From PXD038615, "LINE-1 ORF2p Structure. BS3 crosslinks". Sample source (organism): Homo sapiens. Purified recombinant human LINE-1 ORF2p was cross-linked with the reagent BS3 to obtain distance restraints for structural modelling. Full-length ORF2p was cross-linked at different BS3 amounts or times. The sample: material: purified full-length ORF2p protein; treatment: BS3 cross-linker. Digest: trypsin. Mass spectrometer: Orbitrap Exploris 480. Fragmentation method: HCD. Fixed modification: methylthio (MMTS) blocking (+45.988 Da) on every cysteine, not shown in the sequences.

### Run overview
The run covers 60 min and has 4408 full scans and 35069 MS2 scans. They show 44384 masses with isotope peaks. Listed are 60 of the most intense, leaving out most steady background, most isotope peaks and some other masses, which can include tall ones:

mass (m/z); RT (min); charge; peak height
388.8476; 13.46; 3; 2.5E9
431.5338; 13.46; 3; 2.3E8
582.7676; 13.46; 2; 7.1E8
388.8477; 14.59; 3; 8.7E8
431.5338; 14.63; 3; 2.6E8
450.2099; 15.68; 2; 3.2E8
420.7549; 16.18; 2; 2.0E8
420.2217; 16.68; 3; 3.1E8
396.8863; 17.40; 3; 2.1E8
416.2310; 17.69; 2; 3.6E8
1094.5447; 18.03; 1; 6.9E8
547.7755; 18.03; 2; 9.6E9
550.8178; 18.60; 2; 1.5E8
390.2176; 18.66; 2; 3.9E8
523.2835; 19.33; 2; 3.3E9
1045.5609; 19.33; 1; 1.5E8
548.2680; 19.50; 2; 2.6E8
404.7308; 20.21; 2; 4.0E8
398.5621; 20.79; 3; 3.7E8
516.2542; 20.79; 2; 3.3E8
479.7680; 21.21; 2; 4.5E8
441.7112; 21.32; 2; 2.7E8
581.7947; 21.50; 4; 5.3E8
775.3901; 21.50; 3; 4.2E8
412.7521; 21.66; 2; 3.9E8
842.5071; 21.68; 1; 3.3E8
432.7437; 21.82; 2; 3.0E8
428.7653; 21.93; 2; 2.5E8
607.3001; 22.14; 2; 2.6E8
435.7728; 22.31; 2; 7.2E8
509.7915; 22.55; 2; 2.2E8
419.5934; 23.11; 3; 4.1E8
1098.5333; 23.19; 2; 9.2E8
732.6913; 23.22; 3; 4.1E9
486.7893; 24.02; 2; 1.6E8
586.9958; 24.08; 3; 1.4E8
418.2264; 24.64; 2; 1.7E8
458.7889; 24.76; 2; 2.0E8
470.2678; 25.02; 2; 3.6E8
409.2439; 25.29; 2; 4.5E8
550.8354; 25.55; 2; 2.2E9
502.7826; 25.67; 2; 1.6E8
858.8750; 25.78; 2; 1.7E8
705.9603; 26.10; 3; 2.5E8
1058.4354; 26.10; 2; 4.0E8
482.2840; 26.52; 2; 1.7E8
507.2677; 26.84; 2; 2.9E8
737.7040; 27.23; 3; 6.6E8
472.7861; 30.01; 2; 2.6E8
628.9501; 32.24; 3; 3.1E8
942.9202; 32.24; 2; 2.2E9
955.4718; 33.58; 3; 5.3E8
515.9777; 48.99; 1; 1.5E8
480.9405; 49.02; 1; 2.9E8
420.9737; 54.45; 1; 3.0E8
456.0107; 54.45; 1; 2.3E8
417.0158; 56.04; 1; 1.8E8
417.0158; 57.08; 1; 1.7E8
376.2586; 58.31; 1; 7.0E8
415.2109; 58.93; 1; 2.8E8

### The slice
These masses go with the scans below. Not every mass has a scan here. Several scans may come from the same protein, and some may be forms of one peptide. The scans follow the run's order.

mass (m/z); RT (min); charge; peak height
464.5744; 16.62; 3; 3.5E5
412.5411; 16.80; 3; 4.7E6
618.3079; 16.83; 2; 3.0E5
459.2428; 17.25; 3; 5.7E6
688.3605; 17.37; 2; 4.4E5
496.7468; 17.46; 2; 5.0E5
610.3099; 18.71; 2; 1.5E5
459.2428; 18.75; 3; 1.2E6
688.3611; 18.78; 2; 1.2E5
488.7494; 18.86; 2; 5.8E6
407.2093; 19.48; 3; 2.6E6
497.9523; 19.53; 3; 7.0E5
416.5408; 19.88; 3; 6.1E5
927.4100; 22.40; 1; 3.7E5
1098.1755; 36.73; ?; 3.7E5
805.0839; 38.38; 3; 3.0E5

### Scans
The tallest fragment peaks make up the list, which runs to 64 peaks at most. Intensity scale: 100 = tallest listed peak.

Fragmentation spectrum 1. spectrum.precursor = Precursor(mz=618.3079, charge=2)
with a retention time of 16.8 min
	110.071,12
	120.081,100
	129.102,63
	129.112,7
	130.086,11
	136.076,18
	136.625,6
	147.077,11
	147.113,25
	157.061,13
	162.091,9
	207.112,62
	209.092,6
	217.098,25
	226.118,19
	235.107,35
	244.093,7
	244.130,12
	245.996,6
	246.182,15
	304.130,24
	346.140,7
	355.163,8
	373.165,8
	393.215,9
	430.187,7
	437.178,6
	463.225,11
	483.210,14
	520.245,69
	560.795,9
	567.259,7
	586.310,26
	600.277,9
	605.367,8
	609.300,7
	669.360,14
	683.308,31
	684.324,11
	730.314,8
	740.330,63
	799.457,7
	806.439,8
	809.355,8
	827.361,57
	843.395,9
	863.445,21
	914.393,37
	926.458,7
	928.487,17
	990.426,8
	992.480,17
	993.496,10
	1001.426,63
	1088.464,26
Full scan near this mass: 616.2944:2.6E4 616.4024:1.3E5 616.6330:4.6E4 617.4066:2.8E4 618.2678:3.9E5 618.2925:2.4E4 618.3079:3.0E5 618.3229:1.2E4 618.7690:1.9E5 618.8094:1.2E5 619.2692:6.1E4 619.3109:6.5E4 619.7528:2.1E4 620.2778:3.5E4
Ranking:
#1 DKEGHYIM[+15.9949]VK (near certain, 99%)
Protein: LINE-1 retrotransposable element ORF2 protein (O00370)
Peak labels: y_1-18 129.102, precursor-64^2 586.310, y_1 147.113, y_7 863.445, b_2-18 226.118, imm(Y) 136.076, y_8-64 928.487, y_8 992.480, y_2 246.182, y_5 669.360, imm(H) 110.071, b_2 244.130, y_1-17 130.086, b_7 843.395, y_3 393.215, y_9^2 560.795, y_5-64 605.367, b_3-18 355.163, b_8 990.426, y_6 806.439, b_3 373.165, b_6 730.314, precursor-18^2 609.300, b_5 567.259, b_4 430.187
Probable second peptide in the scan: FSSSSGYGGGSSR (2+, m/z 618.27): b_2 235.107, y_5 463.225, y_6 520.245, y_7 683.308, y_8 740.330, y_9 827.361, y_10 914.393, y_11 1001.426, y_12 1088.464

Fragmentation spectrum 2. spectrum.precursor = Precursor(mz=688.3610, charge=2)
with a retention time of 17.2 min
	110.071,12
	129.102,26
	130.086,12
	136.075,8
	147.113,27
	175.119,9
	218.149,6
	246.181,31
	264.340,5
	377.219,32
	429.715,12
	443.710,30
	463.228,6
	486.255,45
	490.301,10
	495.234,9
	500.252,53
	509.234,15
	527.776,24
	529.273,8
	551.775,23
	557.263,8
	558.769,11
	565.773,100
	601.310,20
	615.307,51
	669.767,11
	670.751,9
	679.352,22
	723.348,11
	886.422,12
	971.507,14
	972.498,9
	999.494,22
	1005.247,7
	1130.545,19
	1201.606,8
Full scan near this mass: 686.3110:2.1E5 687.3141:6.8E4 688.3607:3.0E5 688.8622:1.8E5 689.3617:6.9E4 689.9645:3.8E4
Against scan 1, the neutral mass is about 140.11 Da heavier. Recurring here: scan 1's y_1 and y_2. Moved by the same mass: scan 1's b_8 to 1130.545 (b_9 here).
Ranking:
#1 RDKEGHYIMVK (near certain, 99%)
Protein: LINE-1 retrotransposable element ORF2 protein (O00370)
Peak labels: b_9^2 565.773, b_8^2 500.252, b_10^2 615.307, y_3 377.219, y_2 246.181, b_7^2 443.710, y_1 147.113, y_1-18 129.102, b_8 999.494, precursor-18^2 679.352, y_10-18^2 601.310, b_9 1130.545, a_8 971.507, b_7 886.422, y_1-17 130.086, imm(H) 110.071, b_6 723.348, y_4 490.301, b_4 529.273, imm(Y) 136.075, y_10-18 1201.606, b_9-17^2 557.263

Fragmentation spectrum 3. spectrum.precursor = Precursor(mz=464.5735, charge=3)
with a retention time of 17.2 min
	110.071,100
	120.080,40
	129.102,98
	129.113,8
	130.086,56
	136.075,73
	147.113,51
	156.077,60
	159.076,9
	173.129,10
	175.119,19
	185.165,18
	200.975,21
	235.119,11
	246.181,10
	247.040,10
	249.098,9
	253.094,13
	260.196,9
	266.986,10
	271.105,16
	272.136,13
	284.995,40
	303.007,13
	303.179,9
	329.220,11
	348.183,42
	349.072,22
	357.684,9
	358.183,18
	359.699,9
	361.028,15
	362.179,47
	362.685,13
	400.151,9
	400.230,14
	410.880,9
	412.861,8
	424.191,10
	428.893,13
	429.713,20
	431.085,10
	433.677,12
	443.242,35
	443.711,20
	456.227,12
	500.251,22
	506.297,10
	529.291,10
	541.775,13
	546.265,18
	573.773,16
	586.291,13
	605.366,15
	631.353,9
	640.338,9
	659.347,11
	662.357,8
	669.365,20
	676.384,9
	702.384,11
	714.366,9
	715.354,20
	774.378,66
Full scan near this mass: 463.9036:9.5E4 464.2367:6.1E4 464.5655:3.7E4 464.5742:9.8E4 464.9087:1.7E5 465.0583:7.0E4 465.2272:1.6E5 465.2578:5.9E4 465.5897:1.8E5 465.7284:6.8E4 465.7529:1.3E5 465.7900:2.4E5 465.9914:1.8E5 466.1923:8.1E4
Against scan 2, the neutral mass is about 15.99 Da heavier. The peaks in common include scan 2's b_7^2, b_8^2, y_1 and y_2. Shifted by that mass, divided by the ion's charge: that scan's b_9^2 to 573.773, y_4 to 506.297.
Ranking:
#1 RDKEGHYIM[+15.9949]VK (near certain, 99%)
Protein: LINE-1 retrotransposable element ORF2 protein (O00370)
Peak labels: imm(H) 110.071, y_1-18 129.102, imm(Y) 136.075, y_1-17 130.086, y_1 147.113, b_6^2 362.179, precursor-64^3 443.242, b_8^2 500.251, y_5 669.365, b_7^2 443.711, b_9^2 573.773, y_5-64 605.366, b_3 400.230, b_2 272.136, b_5 586.291, y_3-64 329.220, YIM[+15.9949] internal 424.191, y_2 246.181, y_4 506.297, a_1 129.113

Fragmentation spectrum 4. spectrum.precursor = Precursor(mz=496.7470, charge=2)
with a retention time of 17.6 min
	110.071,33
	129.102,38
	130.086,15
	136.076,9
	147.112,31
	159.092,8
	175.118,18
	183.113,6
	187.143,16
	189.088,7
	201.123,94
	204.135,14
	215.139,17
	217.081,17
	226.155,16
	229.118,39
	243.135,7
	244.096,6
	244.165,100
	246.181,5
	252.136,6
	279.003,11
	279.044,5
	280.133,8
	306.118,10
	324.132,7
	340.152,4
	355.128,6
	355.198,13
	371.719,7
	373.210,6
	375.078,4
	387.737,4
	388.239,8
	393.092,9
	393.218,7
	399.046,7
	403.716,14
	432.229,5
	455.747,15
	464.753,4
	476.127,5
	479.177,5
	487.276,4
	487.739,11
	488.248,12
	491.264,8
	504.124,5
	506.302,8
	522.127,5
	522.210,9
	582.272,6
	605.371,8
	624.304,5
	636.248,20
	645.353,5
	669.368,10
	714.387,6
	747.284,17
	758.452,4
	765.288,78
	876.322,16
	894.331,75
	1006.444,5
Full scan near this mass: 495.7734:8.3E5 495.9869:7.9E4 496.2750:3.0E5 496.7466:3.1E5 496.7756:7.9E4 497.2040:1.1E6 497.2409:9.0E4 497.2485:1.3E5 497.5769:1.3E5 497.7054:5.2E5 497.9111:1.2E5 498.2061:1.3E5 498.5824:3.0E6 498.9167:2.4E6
Against scan 1, this peptide measures about 243.12 Da lighter. The peaks in common include that scan's y_1, y_2, y_3 and y_5. Shifted by that mass: scan 1's b_5 to 324.132 (b_3 here).
Ranking:
#1 EGHYIM[+15.9949]VK (near certain, 99%)
Protein: LINE-1 retrotransposable element ORF2 protein (O00370)
Peak labels: y_1-18 129.102, imm(H) 110.071, y_1 147.112, y_1-17 130.086, y_6^2 403.716, precursor-18^2 487.739, y_5 669.368, b_3-18 306.118, imm(Y) 136.076, y_5-64 605.371, y_4 506.302, y_6-64^2 371.719, b_3 324.132, y_3 393.218, b_4^2 244.096, b_5-18 582.272, y_2 246.181, y_7^2 432.229

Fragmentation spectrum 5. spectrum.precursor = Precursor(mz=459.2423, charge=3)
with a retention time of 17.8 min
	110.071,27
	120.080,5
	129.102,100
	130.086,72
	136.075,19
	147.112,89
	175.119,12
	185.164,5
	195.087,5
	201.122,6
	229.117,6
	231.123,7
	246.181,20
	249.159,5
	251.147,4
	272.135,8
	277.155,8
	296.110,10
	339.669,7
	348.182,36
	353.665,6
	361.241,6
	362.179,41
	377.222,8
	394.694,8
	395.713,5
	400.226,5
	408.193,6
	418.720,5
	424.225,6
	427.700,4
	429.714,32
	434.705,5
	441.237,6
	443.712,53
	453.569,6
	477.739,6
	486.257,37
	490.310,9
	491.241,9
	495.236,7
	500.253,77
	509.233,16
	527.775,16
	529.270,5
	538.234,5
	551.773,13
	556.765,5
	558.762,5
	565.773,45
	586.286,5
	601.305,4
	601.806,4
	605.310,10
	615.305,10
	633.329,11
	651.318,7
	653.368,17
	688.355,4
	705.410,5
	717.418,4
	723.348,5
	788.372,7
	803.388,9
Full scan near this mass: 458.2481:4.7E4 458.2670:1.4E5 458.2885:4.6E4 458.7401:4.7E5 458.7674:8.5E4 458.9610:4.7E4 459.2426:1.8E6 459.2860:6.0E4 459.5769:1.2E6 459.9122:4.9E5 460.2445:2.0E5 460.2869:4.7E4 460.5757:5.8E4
Same neutral mass as scan 2, at another charge. Recurring here: scan 2's b_7^2, b_8^2, b_9^2, b_10^2, y_1, y_2, y_3 and y_4.
Ranking:
#1 RDKEGHYIMVK (near certain, 99%)
Protein: LINE-1 retrotransposable element ORF2 protein (O00370)
Peak labels: y_1-18 129.102, y_1 147.112, b_8^2 500.253, y_1-17 130.086, b_7^2 443.712, b_9^2 565.773, b_6^2 362.179, imm(H) 110.071, y_2 246.181, imm(Y) 136.075, y_5 653.368, b_10^2 615.305, b_8-18^2 491.241, y_4 490.310, YI internal 277.155, b_2 272.135, y_3 377.222, b_6-17^2 353.665, YIM internal 408.193, precursor-17^3 453.569, y_7^2 424.225, b_6 723.348, b_7-18^2 434.705, y_6^2 395.713, b_5 586.286, b_4 529.270, GH internal 195.087, b_9-18^2 556.765, YI-28 internal 249.159, b_3 400.226, y_10-18^2 isotope 601.806, precursor^2 688.355, y_10-18^2 601.305

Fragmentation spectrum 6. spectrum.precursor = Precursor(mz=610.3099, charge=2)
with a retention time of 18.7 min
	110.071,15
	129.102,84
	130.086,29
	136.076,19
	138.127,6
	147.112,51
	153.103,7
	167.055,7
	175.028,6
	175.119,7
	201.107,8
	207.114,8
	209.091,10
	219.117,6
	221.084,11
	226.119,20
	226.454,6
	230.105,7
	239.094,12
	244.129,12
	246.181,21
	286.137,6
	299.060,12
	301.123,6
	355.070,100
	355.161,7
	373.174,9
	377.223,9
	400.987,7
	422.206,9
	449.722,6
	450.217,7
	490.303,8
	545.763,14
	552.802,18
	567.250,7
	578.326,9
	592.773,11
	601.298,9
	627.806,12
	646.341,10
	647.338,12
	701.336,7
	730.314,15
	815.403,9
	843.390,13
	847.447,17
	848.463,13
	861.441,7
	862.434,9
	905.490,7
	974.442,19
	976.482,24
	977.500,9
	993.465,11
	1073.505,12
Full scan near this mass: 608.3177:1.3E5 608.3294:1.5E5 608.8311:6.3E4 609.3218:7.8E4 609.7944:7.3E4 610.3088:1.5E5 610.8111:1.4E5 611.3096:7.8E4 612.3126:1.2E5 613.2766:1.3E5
Compared with scan 1, the neutral mass is about 16.00 Da lighter. Recurring here: that scan's b_2, b_3, b_5, b_6, b_7, y_1 and y_2. Shifted by that mass, divided by the ion's charge: scan 1's b_8 to 974.442, y_3 to 377.223, y_7 to 847.447, y_8 to 976.482, y_9^2 to 552.802.
Ranking:
#1 DKEGHYIMVK (near certain, 99%)
Protein: LINE-1 retrotransposable element ORF2 protein (O00370)
Peak labels: y_1-18 129.102, y_1 147.112, y_1-17 130.086, y_8 976.482, y_2 246.181, b_2-18 226.119, imm(Y) 136.076, b_8 974.442, y_9^2 552.802, y_7 847.447, imm(H) 110.071, b_6 730.314, b_7 843.390, b_2 244.129, b_9 1073.505, b_3 373.174, precursor-18^2 601.298, y_3 377.223, a_7 815.403, b_7^2 422.206, y_4 490.303, b_3-18 355.161, b_5 567.250

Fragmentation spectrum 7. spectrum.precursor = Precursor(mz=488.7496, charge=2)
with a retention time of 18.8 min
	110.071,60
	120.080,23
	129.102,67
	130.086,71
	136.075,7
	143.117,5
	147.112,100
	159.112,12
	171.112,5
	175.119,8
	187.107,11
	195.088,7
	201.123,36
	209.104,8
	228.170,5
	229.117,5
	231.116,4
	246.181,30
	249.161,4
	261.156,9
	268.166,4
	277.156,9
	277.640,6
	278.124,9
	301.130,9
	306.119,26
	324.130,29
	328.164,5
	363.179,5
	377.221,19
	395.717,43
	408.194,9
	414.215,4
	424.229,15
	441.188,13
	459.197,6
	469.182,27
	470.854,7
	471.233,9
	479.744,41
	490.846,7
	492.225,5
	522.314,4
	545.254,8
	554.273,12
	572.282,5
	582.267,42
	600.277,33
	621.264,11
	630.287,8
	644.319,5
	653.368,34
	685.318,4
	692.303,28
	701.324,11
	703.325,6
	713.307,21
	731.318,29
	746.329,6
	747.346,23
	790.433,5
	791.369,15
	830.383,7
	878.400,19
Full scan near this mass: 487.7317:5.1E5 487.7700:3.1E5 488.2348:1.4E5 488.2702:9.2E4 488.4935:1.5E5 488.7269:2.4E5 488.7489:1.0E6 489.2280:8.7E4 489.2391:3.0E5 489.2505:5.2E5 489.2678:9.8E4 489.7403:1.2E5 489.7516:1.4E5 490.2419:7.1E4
Relative to scan 4, the neutral mass is about 15.99 Da lighter. The peaks in common include scan 4's b_3, y_1 and y_2. Shifted by that mass, divided by the ion's charge: that scan's y_3 to 377.221, y_5 to 653.368, y_6^2 to 395.717, y_7^2 to 424.229.
Ranking:
#1 EGHYIMVK (near certain, 99%)
Protein: LINE-1 retrotransposable element ORF2 protein (O00370)
Peak labels: y_1 147.112, y_1-17 130.086, y_1-18 129.102, imm(H) 110.071, y_6^2 395.717, b_5-18 582.267, precursor-18^2 479.744, y_5 653.368, b_5 600.277, y_2 246.181, b_3 324.130, b_6 731.318, b_4-18 469.182, b_3-18 306.119, b_6-18 713.307, y_3 377.221, y_7^2 424.229, YIM internal 408.194, YI internal 277.156, HY internal 301.130, GHYI internal 471.233, HYIM internal 545.254, GH internal 195.088, b_7 830.383, imm(Y) 136.075, a_6 703.325, a_5 572.282, y_2-18 228.170, y_6 790.433, HYI internal 414.215, MV internal 231.116, YI-28 internal 249.161

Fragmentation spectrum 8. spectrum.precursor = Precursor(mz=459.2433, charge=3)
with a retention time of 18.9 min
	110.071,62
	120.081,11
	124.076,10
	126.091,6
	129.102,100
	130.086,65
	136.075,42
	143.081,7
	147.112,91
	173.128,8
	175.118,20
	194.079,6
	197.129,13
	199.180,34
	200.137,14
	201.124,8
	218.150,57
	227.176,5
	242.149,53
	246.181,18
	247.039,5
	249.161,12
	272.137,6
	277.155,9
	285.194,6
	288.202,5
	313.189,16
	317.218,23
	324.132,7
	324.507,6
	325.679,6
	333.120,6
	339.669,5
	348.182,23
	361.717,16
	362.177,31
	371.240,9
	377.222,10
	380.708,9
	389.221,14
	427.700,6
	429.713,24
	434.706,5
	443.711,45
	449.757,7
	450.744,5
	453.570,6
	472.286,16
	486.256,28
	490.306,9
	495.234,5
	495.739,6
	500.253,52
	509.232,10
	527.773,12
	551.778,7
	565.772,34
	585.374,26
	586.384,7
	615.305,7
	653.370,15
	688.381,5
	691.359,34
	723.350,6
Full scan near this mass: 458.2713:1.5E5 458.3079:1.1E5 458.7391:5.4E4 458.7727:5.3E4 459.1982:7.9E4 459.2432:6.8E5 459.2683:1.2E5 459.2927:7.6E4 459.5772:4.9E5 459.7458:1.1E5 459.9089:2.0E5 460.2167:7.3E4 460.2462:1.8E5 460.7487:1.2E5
The same neutral mass as scan 2, in a different charge state, but 2 min later. The peaks in common include scan 2's b_7^2, b_8^2, b_9^2, b_10^2, y_1, y_2, y_3 and y_4.
Ranking:
#1 RDKEGHYIMVK (near certain, 99%)
Protein: LINE-1 retrotransposable element ORF2 protein (O00370)
Peak labels: y_1-18 129.102, y_1 147.112, y_1-17 130.086, imm(H) 110.071, b_8^2 500.253, b_7^2 443.711, imm(Y) 136.075, b_9^2 565.772, b_6^2 362.177, y_2 246.181, y_5 653.370, YI-28 internal 249.161, y_3 377.222, y_4 490.306, YI internal 277.155, EGH internal 324.132, b_10^2 615.305, b_2 272.137, precursor-17^3 453.570, b_6 723.350, b_7-18^2 434.706

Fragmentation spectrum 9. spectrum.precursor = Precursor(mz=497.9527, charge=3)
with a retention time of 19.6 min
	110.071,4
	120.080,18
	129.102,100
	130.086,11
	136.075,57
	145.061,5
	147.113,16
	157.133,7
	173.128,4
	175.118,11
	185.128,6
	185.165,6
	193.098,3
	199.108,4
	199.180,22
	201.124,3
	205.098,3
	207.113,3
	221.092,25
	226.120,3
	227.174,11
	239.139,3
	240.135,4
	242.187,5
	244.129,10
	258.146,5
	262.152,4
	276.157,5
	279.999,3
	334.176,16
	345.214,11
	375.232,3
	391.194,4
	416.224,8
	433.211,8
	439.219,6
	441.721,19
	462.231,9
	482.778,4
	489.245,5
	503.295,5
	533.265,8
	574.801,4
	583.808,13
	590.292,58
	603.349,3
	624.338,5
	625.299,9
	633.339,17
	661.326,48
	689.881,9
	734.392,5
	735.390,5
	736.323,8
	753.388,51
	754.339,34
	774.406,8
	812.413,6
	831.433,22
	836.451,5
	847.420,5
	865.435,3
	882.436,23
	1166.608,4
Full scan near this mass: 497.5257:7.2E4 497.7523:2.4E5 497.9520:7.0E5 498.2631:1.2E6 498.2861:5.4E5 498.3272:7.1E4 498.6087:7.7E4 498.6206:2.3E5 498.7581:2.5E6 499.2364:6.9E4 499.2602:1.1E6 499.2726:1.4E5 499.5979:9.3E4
Ranking:
#1 ILVSDKTDFKPTK (near certain, 99%)
Protein: LINE-1 retrotransposable element ORF2 protein (O00370)
Peak labels: y_1-18 129.102, a_2 199.180, imm(F) 120.080, y_11^2 633.339, y_1 147.113, y_10^2 583.808, b_2 227.174, y_3 345.214, y_1-17 130.086, y_12^2 689.881, y_7 836.451, y_6 735.390, y_11-18^2 624.338, y_8^2 482.778, y_10 1166.608, y_10-18^2 574.801, y_5-17 603.349

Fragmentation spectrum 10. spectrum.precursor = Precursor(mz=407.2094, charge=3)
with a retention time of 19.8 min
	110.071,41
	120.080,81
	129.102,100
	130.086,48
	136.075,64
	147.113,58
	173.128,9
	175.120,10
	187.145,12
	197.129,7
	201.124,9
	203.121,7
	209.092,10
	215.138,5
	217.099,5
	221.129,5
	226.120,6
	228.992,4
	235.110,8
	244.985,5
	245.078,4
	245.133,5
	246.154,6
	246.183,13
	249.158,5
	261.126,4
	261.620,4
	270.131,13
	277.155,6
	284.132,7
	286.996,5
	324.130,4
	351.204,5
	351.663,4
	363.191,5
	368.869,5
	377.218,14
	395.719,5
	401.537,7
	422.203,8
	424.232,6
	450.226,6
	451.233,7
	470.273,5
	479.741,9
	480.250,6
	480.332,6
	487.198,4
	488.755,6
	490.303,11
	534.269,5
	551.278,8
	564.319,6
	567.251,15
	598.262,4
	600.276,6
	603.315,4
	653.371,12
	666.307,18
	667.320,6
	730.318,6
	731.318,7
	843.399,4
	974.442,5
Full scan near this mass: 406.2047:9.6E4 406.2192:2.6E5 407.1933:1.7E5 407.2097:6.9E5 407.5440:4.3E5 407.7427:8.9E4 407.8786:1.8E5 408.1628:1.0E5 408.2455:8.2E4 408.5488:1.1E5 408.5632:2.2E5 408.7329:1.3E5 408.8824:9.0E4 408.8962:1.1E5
Same neutral mass as scan 6, at another charge. The peaks in common include that scan's b_6, b_7, b_7^2, b_8, y_1, y_2, y_3 and y_4.
Ranking:
#1 DKEGHYIMVK (near certain, 99%)
Protein: LINE-1 retrotransposable element ORF2 protein (O00370)
Peak labels: y_1-18 129.102, imm(Y) 136.075, y_1 147.113, y_1-17 130.086, imm(H) 110.071, b_5 567.251, y_3 377.218, y_2 246.183, y_5 653.371, y_4 490.303, y_8-18^2 479.741, b_7^2 422.203, b_5^2 284.132, precursor-17^3 401.537, b_2-18 226.120, y_8^2 488.755, y_7^2 424.232, YI internal 277.155, b_6 730.318, b_8 974.442, IM internal 245.133, YI-28 internal 249.158, y_9^3 368.869, y_6^2 395.719, EGHY internal 487.198, EGH internal 324.130, b_7 843.399

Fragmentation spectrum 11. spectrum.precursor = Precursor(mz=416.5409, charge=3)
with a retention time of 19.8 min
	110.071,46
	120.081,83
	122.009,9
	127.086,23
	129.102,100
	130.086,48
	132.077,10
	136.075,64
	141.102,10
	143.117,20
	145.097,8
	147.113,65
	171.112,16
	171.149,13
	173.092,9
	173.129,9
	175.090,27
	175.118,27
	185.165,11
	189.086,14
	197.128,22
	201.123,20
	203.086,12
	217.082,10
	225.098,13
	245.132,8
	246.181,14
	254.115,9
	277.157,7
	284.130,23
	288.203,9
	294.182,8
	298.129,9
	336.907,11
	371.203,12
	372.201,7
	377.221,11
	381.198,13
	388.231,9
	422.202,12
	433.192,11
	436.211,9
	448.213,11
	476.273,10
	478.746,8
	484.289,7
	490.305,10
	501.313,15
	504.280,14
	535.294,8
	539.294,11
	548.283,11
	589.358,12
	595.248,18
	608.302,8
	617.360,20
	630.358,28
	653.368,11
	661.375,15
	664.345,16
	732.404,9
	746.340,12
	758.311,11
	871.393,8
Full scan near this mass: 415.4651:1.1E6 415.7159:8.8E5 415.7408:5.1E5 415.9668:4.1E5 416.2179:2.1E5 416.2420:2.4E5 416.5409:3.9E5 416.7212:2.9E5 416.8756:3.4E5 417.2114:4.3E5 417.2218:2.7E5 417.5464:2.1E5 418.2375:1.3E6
Relative to scan 10, the neutral mass is about 27.99 Da heavier. Recurring here: scan 10's y_1, y_2, y_3, y_4 and y_5. Shifted by that mass, divided by the ion's charge: that scan's b_5 to 595.248, b_5^2 to 298.129, b_6 to 758.311, b_7 to 871.393.
Ranking:
#1 [+27.9949]-DKEGHYIMVK (very likely, 85%)
Protein: LINE-1 retrotransposable element ORF2 protein (O00370)
Peak labels: y_1-18 129.102, y_1 147.113, imm(Y) 136.075, y_1-17 130.086, imm(H) 110.071, b_5 595.248, y_2 246.181, y_3 377.221, b_6 758.311, y_5 653.368, y_4 490.305, b_5^2 298.129, b_2-18 254.115, b_7 871.393

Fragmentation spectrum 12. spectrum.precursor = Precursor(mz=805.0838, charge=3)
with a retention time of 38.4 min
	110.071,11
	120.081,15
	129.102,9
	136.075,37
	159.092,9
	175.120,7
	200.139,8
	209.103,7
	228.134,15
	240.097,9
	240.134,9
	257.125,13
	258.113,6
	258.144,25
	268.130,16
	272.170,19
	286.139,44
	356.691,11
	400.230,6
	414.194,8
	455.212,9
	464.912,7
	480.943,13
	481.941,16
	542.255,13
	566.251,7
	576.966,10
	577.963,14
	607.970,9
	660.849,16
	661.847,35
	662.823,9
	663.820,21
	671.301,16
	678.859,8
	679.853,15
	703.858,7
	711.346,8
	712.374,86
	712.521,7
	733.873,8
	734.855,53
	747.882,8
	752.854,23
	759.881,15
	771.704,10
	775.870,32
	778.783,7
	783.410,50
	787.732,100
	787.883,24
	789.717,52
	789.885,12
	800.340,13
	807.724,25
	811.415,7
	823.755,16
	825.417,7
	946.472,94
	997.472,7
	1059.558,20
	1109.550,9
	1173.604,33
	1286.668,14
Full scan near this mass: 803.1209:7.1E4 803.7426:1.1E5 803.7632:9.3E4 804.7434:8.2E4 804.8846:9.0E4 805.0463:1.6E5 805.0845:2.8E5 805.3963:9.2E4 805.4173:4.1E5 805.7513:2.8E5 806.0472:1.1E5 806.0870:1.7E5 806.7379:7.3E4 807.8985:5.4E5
Ranking:
#1 [+27.9949]-GSIQQEELTILNIYAPNTGAPR (very likely, 85%)
Protein: LINE-1 retrotransposable element ORF2 protein (O00370)
Peak labels: y_9 946.472, y_7 712.374, y_8 783.410, b_3 286.139, imm(Y) 136.075, y_11 1173.604, a_3 258.144, y_10 1059.558, y_2 272.170, b_6 671.301, b_3-18 268.130, LN internal 228.134, b_7 800.340, QQ internal 257.125, b_5 542.255, y_7^2 356.691, b_10-18 1109.550, LN-28 internal 200.139, b_4 414.194, y_1 175.120, y_4 400.230

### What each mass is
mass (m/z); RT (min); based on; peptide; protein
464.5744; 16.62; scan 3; RDKEGHYIM[+15.9949]VK; LINE-1 retrotransposable element ORF2 protein (O00370)
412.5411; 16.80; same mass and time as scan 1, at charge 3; DKEGHYIM[+15.9949]VK; LINE-1 retrotransposable element ORF2 protein (O00370)
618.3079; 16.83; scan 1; DKEGHYIM[+15.9949]VK; LINE-1 retrotransposable element ORF2 protein (O00370)
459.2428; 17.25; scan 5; RDKEGHYIMVK; LINE-1 retrotransposable element ORF2 protein (O00370)
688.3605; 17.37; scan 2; RDKEGHYIMVK; LINE-1 retrotransposable element ORF2 protein (O00370)
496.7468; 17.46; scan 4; EGHYIM[+15.9949]VK; LINE-1 retrotransposable element ORF2 protein (O00370)
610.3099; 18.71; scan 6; DKEGHYIMVK; LINE-1 retrotransposable element ORF2 protein (O00370)
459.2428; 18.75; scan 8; RDKEGHYIMVK; LINE-1 retrotransposable element ORF2 protein (O00370)
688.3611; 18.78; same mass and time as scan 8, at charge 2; RDKEGHYIMVK; LINE-1 retrotransposable element ORF2 protein (O00370)
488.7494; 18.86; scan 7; EGHYIMVK; LINE-1 retrotransposable element ORF2 protein (O00370)
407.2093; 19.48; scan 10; DKEGHYIMVK; LINE-1 retrotransposable element ORF2 protein (O00370)
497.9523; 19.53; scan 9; ILVSDKTDFKPTK; LINE-1 retrotransposable element ORF2 protein (O00370)
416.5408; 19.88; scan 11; [+27.9949]-DKEGHYIMVK; LINE-1 retrotransposable element ORF2 protein (O00370)
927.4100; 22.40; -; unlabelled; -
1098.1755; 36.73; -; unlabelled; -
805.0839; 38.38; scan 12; [+27.9949]-GSIQQEELTILNIYAPNTGAPR; LINE-1 retrotransposable element ORF2 protein (O00370)

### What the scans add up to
- Scans 1, 2, 3, 4, 5, 6, 7, 8, 9, 10, 11 and 12: 5 peptides of LINE-1 retrotransposable element ORF2 protein (O00370). These scans cover residues 76-88 and 91-123 of its 1275 residues.